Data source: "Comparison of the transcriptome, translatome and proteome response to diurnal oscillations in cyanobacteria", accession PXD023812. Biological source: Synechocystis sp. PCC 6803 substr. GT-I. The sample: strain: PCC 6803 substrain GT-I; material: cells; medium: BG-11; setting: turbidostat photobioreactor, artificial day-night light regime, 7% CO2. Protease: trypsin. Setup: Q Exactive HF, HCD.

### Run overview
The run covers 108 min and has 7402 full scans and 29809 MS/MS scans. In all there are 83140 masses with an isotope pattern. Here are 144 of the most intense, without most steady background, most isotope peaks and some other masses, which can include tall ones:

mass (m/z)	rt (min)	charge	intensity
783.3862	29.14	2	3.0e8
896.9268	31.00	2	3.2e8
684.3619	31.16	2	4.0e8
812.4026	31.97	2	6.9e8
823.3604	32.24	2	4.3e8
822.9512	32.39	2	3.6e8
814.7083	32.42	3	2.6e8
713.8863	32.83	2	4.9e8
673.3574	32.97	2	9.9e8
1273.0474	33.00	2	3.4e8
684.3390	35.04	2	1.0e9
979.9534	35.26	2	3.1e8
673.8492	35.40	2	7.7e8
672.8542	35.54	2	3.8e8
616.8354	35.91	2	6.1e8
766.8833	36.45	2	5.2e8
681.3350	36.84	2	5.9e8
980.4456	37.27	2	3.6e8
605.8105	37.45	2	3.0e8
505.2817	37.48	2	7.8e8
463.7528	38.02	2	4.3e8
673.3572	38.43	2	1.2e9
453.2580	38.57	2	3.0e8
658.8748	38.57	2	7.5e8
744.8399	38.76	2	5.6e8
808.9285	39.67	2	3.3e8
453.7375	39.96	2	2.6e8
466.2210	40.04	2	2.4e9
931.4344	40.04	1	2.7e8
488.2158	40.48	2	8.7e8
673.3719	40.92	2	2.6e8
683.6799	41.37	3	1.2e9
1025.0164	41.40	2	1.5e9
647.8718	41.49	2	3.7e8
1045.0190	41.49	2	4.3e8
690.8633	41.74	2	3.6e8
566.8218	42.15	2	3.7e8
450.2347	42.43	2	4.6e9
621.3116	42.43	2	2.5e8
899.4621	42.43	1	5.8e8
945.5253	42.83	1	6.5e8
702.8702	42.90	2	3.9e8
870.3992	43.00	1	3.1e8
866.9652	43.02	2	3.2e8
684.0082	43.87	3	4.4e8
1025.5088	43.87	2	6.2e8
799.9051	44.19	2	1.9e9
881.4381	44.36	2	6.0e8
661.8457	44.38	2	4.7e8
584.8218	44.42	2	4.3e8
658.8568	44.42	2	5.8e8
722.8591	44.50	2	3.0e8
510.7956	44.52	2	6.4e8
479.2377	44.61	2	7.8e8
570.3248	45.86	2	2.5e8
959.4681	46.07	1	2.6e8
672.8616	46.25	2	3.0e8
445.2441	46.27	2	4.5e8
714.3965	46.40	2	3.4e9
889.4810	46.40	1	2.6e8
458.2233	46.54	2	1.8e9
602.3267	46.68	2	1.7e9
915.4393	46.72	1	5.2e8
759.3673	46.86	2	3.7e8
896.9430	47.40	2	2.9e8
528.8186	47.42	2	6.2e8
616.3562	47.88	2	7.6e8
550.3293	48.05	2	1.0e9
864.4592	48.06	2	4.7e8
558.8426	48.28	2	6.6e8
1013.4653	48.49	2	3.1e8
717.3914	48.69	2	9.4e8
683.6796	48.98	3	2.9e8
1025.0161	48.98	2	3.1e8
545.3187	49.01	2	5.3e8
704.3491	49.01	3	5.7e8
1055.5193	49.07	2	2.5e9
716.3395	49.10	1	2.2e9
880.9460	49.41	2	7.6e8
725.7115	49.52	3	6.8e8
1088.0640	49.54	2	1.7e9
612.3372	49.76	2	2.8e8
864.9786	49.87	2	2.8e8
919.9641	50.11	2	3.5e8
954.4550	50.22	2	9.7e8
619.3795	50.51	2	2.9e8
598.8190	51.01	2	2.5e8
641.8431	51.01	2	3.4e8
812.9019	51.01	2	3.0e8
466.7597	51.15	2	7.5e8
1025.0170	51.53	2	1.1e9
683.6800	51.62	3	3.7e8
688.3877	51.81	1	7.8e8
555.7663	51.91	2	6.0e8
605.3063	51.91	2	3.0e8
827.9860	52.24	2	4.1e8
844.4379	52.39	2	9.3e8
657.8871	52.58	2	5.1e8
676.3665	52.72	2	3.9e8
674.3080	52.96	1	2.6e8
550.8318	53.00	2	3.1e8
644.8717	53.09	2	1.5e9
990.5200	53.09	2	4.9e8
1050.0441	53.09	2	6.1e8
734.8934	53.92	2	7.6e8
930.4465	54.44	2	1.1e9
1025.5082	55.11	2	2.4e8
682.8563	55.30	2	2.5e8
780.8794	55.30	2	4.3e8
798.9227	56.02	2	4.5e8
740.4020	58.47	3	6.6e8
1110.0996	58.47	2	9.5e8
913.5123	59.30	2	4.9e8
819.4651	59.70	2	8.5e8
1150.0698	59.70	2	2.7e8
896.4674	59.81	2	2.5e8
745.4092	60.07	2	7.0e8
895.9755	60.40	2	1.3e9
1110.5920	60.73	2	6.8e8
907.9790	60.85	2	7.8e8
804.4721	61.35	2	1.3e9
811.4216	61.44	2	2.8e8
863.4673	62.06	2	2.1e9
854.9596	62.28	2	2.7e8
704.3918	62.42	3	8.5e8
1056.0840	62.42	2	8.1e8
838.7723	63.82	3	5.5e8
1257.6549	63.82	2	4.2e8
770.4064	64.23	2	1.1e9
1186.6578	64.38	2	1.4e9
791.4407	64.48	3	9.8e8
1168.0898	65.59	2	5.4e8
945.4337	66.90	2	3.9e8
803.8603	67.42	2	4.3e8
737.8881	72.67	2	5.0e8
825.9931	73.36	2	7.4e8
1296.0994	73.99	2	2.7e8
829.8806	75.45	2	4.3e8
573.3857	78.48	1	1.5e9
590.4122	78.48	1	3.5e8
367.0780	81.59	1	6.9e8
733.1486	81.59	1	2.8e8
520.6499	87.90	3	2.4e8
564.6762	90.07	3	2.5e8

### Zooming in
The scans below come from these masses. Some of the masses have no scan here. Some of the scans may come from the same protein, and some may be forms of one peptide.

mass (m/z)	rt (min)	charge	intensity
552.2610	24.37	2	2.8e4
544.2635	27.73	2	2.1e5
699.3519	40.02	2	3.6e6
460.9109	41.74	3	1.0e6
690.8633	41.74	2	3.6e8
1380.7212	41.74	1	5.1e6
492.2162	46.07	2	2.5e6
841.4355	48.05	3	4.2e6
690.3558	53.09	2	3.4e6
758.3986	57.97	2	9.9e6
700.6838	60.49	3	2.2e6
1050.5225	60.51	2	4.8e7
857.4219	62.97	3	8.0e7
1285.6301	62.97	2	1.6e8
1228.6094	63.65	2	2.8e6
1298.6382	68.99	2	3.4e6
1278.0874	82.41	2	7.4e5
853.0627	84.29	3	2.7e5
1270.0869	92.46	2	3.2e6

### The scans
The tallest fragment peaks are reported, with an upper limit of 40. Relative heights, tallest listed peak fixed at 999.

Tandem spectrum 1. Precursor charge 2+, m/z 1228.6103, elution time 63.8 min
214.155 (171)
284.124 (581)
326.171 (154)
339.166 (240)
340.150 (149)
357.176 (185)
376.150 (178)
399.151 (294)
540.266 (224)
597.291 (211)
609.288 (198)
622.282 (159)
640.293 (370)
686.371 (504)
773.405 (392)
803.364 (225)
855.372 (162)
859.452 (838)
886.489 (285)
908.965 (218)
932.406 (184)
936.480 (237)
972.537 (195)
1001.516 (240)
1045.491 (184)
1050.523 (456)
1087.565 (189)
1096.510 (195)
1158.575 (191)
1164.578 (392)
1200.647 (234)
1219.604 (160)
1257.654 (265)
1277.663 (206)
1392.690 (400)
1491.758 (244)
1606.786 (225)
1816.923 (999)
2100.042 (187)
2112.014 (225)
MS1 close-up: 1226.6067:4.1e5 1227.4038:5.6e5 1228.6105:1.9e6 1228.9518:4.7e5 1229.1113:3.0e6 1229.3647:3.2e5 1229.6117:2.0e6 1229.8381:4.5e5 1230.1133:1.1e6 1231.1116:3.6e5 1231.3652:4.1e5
Labelled peaks: 686.371 = y6, 773.405 = y7, 886.489 = y8, 1001.516 = y9, 1164.578 = y10, 1277.663 = y11, 1392.690 = y12, 1491.758 = y13, 1606.786 = y14, 1816.923 = y16, 908.965 = y16++, 2100.042 = y19, 1050.523 = y19++, 357.176 = b3, 640.293 = b6, 339.166 = b3-H2O, 340.150 = b3-NH3, 622.282 = b6-H2O, 214.155 = a2, 1219.604 = precursor-H2O++, 284.124 = PGE internal, 326.171 = IDP internal, 399.151 = DPGE internal, 540.266 = PLDVD internal, 609.288 = PGEPLD internal
Top candidate: QIDPGEPLDVDIYDLSPEELAK
Est. probability: 0.99
Source protein: Glutamine synthetase (glnA, P77961)

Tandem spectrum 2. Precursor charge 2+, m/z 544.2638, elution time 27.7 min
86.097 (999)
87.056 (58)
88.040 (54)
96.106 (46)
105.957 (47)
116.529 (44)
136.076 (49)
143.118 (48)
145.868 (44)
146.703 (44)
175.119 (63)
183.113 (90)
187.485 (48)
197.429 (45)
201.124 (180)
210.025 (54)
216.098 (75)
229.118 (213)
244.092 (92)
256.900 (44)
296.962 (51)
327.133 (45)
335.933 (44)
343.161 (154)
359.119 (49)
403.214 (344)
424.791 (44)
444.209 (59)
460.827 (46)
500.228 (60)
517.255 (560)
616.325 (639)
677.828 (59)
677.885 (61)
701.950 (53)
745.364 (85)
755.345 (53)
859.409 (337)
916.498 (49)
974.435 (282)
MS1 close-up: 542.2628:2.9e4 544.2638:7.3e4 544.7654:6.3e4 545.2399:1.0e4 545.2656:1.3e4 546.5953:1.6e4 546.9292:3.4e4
Labelled peaks: 175.119 = y1, 403.214 = y3, 517.255 = y4, 616.325 = y5, 745.364 = y6, 859.409 = y7, 974.435 = y8, 229.118 = b2, 343.161 = b3, 500.228 = y4-NH3, 201.124 = a2, 216.098 = NE-CO internal, 244.092 = NE internal, 359.119 = DNE internal, 86.097 = imm. L/I, 87.056 = imm. N, 88.040 = imm. D
Top candidate: LDNEVNPMR
Est. probability: 0.99
Source protein: Glutamine synthetase (glnA, P77961)

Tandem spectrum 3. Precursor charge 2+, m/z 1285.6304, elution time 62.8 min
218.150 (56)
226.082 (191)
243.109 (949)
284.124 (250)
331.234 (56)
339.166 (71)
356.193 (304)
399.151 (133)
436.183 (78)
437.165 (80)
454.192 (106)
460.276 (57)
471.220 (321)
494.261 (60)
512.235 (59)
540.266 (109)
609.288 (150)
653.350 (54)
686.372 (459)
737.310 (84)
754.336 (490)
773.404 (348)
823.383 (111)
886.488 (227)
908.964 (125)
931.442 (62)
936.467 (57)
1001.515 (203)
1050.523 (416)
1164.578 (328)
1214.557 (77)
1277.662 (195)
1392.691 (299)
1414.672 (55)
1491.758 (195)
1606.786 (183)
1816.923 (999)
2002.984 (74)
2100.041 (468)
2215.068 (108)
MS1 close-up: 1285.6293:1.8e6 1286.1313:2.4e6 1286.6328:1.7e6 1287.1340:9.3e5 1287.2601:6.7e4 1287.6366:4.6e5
Compared with scan 1, the neutral mass is about 114.04 Da heavier. Recurring here: scan 1's y11, y12, y13, y14, y16, y16++, y19 and y19++. Shifted by that mass: scan 1's b3 to 471.220 (b4 here), b6 to 754.336 (b7 here).
Labelled peaks: 218.150 = y2, 331.234 = y3, 460.276 = y4, 686.372 = y6, 773.404 = y7, 886.488 = y8, 1001.515 = y9, 1164.578 = y10, 1277.662 = y11, 1392.691 = y12, 1491.758 = y13, 1606.786 = y14, 1816.923 = y16, 908.964 = y16++, 2002.984 = y18, 2100.041 = y19, 1050.523 = y19++, 2215.068 = y20, 243.109 = b2, 356.193 = b3, 471.220 = b4, 754.336 = b7, 226.082 = b2-NH3, 339.166 = b3-NH3, 454.192 = b4-NH3, 737.310 = b7-NH3, 284.124 = PGE internal, 399.151 = DPGE internal, 494.261 = PGEPL internal, 540.266 = PLDVD internal, 609.288 = PGEPLD internal, 653.350 = PLDVDI internal
Top candidate: NQIDPGEPLDVDIYDLSPEELAK
Est. probability: 0.99
Source protein: Glutamine synthetase (glnA, P77961)

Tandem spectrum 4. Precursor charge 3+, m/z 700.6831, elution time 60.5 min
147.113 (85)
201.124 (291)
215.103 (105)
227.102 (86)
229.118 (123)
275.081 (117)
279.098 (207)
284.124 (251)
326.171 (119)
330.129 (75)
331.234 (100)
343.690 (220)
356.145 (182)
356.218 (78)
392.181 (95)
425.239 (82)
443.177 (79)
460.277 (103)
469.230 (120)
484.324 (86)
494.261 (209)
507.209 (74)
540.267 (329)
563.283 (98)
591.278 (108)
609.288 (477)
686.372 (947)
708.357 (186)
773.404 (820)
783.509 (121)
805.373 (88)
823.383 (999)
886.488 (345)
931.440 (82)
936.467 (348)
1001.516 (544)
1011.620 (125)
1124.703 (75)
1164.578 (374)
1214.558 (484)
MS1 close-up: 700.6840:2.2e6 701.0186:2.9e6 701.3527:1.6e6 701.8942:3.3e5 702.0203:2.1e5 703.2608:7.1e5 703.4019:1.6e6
Relative to scan 1, the neutral mass is about 356.18 Da lighter. The peaks in common include scan 1's y6, y7, y8, y9 and y10.
Labelled peaks: 147.113 = y1, 331.234 = y3, 460.277 = y4, 686.372 = y6, 343.690 = y6++, 773.404 = y7, 886.488 = y8, 1001.516 = y9, 1164.578 = y10, 284.124 = b3, 494.261 = b5, 609.288 = b6, 708.357 = b7, 823.383 = b8, 936.467 = b9, 1214.558 = b11, 201.124 = y2-NH3, 591.278 = b6-H2O, 805.373 = b8-H2O, 215.103 = DV internal, 227.102 = EP internal, 229.118 = LD internal, 279.098 = YD internal, 326.171 = PLD internal, 330.129 = DVD internal, 356.145 = PEE internal, 392.181 = DIY internal, 425.239 = PLDV internal, 443.177 = SPEE internal, 469.230 = PEEL internal, 507.209 = DIYD internal, 540.267 = PLDVD internal
Top candidate: PGEPLDVDIYDLSPEELAK
Est. probability: 0.99
Source protein: Glutamine synthetase (glnA, P77961)

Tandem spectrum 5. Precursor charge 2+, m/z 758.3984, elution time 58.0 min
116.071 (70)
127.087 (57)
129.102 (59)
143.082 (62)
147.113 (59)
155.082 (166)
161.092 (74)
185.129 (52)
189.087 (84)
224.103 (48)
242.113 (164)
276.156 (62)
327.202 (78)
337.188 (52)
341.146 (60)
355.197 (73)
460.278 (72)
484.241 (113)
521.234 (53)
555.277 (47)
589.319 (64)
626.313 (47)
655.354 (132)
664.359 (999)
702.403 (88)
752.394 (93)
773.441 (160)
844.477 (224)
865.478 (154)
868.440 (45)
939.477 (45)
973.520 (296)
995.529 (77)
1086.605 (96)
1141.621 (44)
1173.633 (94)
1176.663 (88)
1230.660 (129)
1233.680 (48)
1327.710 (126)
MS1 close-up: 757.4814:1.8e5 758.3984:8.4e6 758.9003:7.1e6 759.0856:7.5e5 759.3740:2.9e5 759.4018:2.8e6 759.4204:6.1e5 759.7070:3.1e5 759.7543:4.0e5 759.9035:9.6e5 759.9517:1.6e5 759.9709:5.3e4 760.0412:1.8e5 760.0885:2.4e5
Labelled peaks: 147.113 = y1, 276.156 = y2, 460.278 = y4, 589.319 = y5, 702.403 = y6, 773.441 = y7, 844.477 = y8, 973.520 = y9, 1086.605 = y10, 1173.633 = y11, 1230.660 = y12, 1327.710 = y13, 664.359 = y13++, 189.087 = b2, 129.102 = y1-H2O, 655.354 = y13-H2O++, 161.092 = a2, 127.087 = PG-CO internal, 143.082 = AA internal, 155.082 = PG internal, 185.129 = AL internal, 224.103 = PGS-H2O internal, 242.113 = PGS internal, 355.197 = PGSL internal, 484.241 = PGSLE internal, 555.277 = PGSLEA internal
Top candidate: STPGSLEAALEALEK
Est. probability: 0.99
Source protein: Glutamine synthetase (glnA, P77961)

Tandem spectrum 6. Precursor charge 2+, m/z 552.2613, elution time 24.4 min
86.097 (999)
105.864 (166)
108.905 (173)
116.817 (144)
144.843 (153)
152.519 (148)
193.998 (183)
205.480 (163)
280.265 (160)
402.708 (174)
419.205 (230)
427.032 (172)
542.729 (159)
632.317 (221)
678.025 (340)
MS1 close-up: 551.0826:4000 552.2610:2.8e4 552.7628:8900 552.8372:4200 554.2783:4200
Labelled peaks: 419.205 = y3, 632.317 = y5, 86.097 = imm. L/I
Top candidate: LDNEVNPM[Oxidation]R
Est. probability: 0.90
Source protein: Glutamine synthetase (glnA, P77961)

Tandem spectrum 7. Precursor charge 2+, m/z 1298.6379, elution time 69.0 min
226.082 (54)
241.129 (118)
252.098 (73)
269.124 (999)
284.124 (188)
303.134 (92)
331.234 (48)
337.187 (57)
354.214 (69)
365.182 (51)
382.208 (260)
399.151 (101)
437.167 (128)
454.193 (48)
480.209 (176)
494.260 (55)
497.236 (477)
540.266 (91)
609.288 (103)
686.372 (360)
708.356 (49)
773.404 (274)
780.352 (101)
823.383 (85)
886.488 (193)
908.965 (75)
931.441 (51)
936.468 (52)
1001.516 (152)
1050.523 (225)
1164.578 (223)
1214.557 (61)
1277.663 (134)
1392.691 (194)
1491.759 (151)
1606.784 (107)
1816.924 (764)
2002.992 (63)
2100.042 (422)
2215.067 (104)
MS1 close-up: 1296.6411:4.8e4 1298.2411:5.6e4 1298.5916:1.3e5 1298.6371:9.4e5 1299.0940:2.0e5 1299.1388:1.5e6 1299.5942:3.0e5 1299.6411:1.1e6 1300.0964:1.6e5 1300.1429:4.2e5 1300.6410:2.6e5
Against scan 3, this peptide measures about 26.01 Da heavier. The peaks in common include that scan's y13, y14, y16, y16++, y18, y19, y19++ and y20. Moved by the same mass: that scan's b2 to 269.124, b3 to 382.208, b4 to 497.236, b7 to 780.352.
Labelled peaks: 331.234 = y3, 686.372 = y6, 773.404 = y7, 886.488 = y8, 1001.516 = y9, 1164.578 = y10, 1277.663 = y11, 1392.691 = y12, 1491.759 = y13, 1606.784 = y14, 1816.924 = y16, 908.965 = y16++, 2002.992 = y18, 2100.042 = y19, 1050.523 = y19++, 2215.067 = y20, 269.124 = b2, 382.208 = b3, 497.236 = b4, 780.352 = b7, 252.098 = b2-NH3, 365.182 = b3-NH3, 480.209 = b4-NH3, 241.129 = a2, 354.214 = a3, 284.124 = PGE internal, 399.151 = DPGE internal, 494.260 = PGEPL internal, 540.266 = PLDVD internal, 609.288 = PGEPLD internal
Top candidate: [Delta:H(2)C(2)]-NQIDPGEPLDVDIYDLSPEELAK
Est. probability: 0.65
Source protein: Glutamine synthetase (glnA, P77961), if the peptide is right

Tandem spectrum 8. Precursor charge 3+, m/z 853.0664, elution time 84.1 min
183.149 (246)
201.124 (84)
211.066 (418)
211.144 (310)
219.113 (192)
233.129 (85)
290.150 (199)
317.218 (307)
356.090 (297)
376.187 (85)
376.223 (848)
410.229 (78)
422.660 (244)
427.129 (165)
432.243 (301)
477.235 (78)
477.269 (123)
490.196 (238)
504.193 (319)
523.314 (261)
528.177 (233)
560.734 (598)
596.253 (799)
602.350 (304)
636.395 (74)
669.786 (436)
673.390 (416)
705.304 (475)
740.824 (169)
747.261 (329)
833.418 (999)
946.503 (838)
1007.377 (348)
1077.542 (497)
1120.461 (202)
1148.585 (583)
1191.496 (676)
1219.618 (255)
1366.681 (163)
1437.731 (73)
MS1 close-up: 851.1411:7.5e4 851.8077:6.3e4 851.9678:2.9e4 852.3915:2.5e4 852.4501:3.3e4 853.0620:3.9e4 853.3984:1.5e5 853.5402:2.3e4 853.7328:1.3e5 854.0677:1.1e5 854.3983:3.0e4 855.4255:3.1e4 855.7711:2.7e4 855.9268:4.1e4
Labelled peaks: 317.218 = y3, 432.243 = y4, 602.350 = y6, 673.390 = y7, 833.418 = y8, 946.503 = y9, 1077.542 = y10, 1148.585 = y11, 1219.618 = y12, 1366.681 = y13, 1437.731 = y14, 747.261 = b7, 1007.377 = b9, 1120.461 = b10, 1191.496 = b11, 219.113 = AF internal, 290.150 = AFA internal
Top candidate: C[Carbamidomethyl]PDATSN[Deamidated]PYLAFAAMLC[Carbamidomethyl]AGIDGIK
Est. probability: 0.65
Source protein: Glutamine synthetase (glnA, P77961), if the peptide is right

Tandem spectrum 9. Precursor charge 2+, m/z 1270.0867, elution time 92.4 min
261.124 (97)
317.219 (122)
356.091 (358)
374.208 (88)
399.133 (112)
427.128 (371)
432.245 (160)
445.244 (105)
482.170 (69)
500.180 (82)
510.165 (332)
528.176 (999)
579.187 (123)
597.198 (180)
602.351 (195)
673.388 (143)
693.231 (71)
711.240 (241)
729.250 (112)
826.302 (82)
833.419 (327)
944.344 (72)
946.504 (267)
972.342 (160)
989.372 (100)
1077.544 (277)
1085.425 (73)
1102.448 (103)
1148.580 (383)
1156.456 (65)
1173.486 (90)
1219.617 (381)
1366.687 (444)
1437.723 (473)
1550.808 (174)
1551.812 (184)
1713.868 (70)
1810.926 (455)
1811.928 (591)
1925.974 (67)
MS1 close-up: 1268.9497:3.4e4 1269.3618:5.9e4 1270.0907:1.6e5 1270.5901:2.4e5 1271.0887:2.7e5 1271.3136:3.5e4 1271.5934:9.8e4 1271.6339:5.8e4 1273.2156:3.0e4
Labelled peaks: 317.219 = y3, 432.245 = y4, 602.351 = y6, 673.388 = y7, 833.419 = y8, 946.504 = y9, 1077.544 = y10, 1148.580 = y11, 1219.617 = y12, 1366.687 = y13, 1437.723 = y14, 1550.808 = y15, 1713.868 = y16, 1810.926 = y17, 356.091 = b3, 427.128 = b4, 528.176 = b5, 729.250 = b7, 826.302 = b8, 989.372 = b9, 1102.448 = b10, 1173.486 = b11, 510.165 = b5-H2O, 597.198 = b6-H2O, 711.240 = b7-H2O, 972.342 = b9-NH3, 1085.425 = b10-NH3, 1156.456 = b11-NH3, 399.133 = a4, 500.180 = a5, 261.124 = PY internal, 374.208 = PYL internal, 445.244 = PYLA internal, 1551.812 = y15 M+1, 1811.928 = y17 M+1
Top candidate: C[Pyro-carbamidomethyl]PDATSNPYLAFAAMLC[Carbamidomethyl]AGIDGIK
Est. probability: 0.70
Source protein: Glutamine synthetase (glnA, P77961), if the peptide is right

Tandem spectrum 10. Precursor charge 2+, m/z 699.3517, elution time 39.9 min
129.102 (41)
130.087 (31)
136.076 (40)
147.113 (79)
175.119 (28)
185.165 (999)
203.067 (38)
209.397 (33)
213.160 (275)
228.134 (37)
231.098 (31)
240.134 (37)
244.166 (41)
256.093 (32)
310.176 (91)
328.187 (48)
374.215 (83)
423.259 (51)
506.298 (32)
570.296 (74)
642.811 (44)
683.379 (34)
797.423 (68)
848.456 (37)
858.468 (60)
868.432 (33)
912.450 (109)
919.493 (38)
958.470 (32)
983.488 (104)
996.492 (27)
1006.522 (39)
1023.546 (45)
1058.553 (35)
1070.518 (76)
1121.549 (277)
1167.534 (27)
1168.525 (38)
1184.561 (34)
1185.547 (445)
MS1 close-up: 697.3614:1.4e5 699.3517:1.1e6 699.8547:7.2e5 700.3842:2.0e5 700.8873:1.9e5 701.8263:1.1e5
Labelled peaks: 147.113 = y1, 310.176 = y2, 423.259 = y3, 570.296 = y4, 683.379 = y5, 797.423 = y6, 912.450 = y7, 983.488 = y8, 1070.518 = y9, 1185.547 = y10, 642.811 = y11++, 213.160 = b2, 328.187 = b3, 129.102 = y1-H2O, 130.087 = y1-NH3, 506.298 = y4-CH4SO, 848.456 = y7-CH4SO, 919.493 = y8-CH4SO, 1006.522 = y9-CH4SO, 1121.549 = y10-CH4SO, 1167.534 = y10-H2O, 1168.525 = y10-NH3, 185.165 = a2, 203.067 = N[Deamidated]S internal, 228.134 = NL internal, 136.076 = imm. Y
Top candidate: LVN[Deamidated]SADNLM[Oxidation]IYK
Est. probability: 0.99
Source protein: Glutamine synthetase (glnA, P77961)

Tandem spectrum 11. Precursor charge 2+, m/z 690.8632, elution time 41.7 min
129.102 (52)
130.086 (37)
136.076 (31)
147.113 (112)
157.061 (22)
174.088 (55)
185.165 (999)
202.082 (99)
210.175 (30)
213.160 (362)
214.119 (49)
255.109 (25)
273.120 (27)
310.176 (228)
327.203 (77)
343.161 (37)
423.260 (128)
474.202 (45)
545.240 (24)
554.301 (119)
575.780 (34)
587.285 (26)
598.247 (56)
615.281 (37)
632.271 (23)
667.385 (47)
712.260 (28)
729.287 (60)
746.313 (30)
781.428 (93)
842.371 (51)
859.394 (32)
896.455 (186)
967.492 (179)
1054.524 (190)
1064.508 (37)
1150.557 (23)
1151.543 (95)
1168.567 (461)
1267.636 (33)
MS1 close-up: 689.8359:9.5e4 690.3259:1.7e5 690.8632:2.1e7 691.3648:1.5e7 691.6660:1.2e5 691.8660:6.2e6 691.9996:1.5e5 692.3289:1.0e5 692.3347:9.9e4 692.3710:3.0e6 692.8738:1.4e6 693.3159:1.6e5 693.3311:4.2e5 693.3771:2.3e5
Relative to scan 10, the neutral mass is about 16.98 Da lighter. The peaks in common include scan 10's b2, y1, y2 and y3. Moved by the same mass: that scan's y10 to 1168.567.
Labelled peaks: 147.113 = y1, 310.176 = y2, 423.260 = y3, 554.301 = y4, 667.385 = y5, 781.428 = y6, 896.455 = y7, 967.492 = y8, 1054.524 = y9, 1168.567 = y10, 1267.636 = y11, 213.160 = b2, 327.203 = b3, 129.102 = y1-H2O, 130.086 = y1-NH3, 1150.557 = y10-H2O, 1151.543 = y10-NH3, 575.780 = y10-H2O++, 185.165 = a2, 174.088 = NS-CO internal, 202.082 = NS internal, 214.119 = VN internal, 255.109 = NSA-H2O internal, 273.120 = NSA internal, 343.161 = DNL internal, 474.202 = DNLM internal, 136.076 = imm. Y
Top candidate: LVNSADNLMIYK
Est. probability: 0.99
Source protein: Glutamine synthetase (glnA, P77961)

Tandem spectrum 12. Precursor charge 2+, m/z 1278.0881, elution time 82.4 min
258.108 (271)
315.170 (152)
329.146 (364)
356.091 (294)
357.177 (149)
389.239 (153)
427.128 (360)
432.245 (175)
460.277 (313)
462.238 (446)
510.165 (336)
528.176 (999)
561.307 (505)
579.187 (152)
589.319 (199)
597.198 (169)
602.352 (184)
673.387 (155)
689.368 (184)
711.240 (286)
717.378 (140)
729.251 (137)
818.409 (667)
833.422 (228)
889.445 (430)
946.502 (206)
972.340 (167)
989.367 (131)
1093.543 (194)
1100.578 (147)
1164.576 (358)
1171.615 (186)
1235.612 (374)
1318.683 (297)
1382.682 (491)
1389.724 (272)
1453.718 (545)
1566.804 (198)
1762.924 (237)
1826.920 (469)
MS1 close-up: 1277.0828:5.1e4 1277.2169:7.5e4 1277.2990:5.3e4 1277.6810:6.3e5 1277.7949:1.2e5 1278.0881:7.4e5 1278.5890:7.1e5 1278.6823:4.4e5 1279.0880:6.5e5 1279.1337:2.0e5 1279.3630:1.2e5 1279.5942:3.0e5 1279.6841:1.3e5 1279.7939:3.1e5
Labelled peaks: 432.245 = y4, 602.352 = y6, 673.387 = y7, 833.422 = y8, 946.502 = y9, 1093.543 = y10, 1164.576 = y11, 1235.612 = y12, 1382.682 = y13, 1453.718 = y14, 1566.804 = y15, 1826.920 = y17, 356.091 = b3, 427.128 = b4, 528.176 = b5, 729.251 = b7, 989.367 = b9, 1100.578 = y11-CH4SO, 1171.615 = y12-CH4SO, 1318.683 = y13-CH4SO, 1389.724 = y14-CH4SO, 1762.924 = y17-CH4SO, 510.165 = b5-H2O, 597.198 = b6-H2O, 711.240 = b7-H2O, 972.340 = b9-NH3, 357.177 = AGID internal
Top candidate: C[Pyro-carbamidomethyl]PDATSNPYLAFAAM[Oxidation]LC[Carbamidomethyl]AGIDGIK
Est. probability: 0.70
Source protein: Glutamine synthetase (glnA, P77961), if the peptide is right

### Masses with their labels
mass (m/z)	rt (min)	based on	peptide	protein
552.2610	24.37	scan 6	LDNEVNPM[Oxidation]R	glnA
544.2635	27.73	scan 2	LDNEVNPMR	glnA
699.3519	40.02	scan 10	LVN[Deamidated]SADNLM[Oxidation]IYK	glnA
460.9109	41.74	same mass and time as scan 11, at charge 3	LVNSADNLMIYK	glnA
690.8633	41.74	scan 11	LVNSADNLMIYK	glnA
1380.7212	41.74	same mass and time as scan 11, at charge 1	LVNSADNLMIYK	glnA
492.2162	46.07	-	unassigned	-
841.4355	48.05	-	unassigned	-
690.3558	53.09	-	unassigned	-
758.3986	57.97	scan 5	STPGSLEAALEALEK	glnA
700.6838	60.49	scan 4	PGEPLDVDIYDLSPEELAK	glnA
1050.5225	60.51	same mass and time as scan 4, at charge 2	PGEPLDVDIYDLSPEELAK	glnA
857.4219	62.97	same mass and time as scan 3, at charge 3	NQIDPGEPLDVDIYDLSPEELAK	glnA
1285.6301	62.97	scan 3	NQIDPGEPLDVDIYDLSPEELAK	glnA
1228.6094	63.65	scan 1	QIDPGEPLDVDIYDLSPEELAK	glnA
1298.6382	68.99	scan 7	[Delta:H(2)C(2)]-NQIDPGEPLDVDIYDLSPEELAK (uncertain)	glnA, if the peptide is right
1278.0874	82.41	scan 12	C[Pyro-carbamidomethyl]PDATSNPYLAFAAM[Oxidation]LC[Carbamidomethyl]AGIDGIK (uncertain)	glnA, if the peptide is right
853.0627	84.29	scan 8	C[Carbamidomethyl]PDATSN[Deamidated]PYLAFAAMLC[Carbamidomethyl]AGIDGIK (uncertain)	glnA, if the peptide is right
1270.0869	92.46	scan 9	C[Pyro-carbamidomethyl]PDATSNPYLAFAAMLC[Carbamidomethyl]AGIDGIK (uncertain)	glnA, if the peptide is right

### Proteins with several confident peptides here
- Scans 1, 2, 3, 4, 5, 6, 10 and 11: 6 peptides of Glutamine synthetase (glnA, P77961). These scans cover residues 231-242, 388-410, 413-427 and 451-459 of its 473 residues. Scans 7, 8, 9 and 12 may belong here too.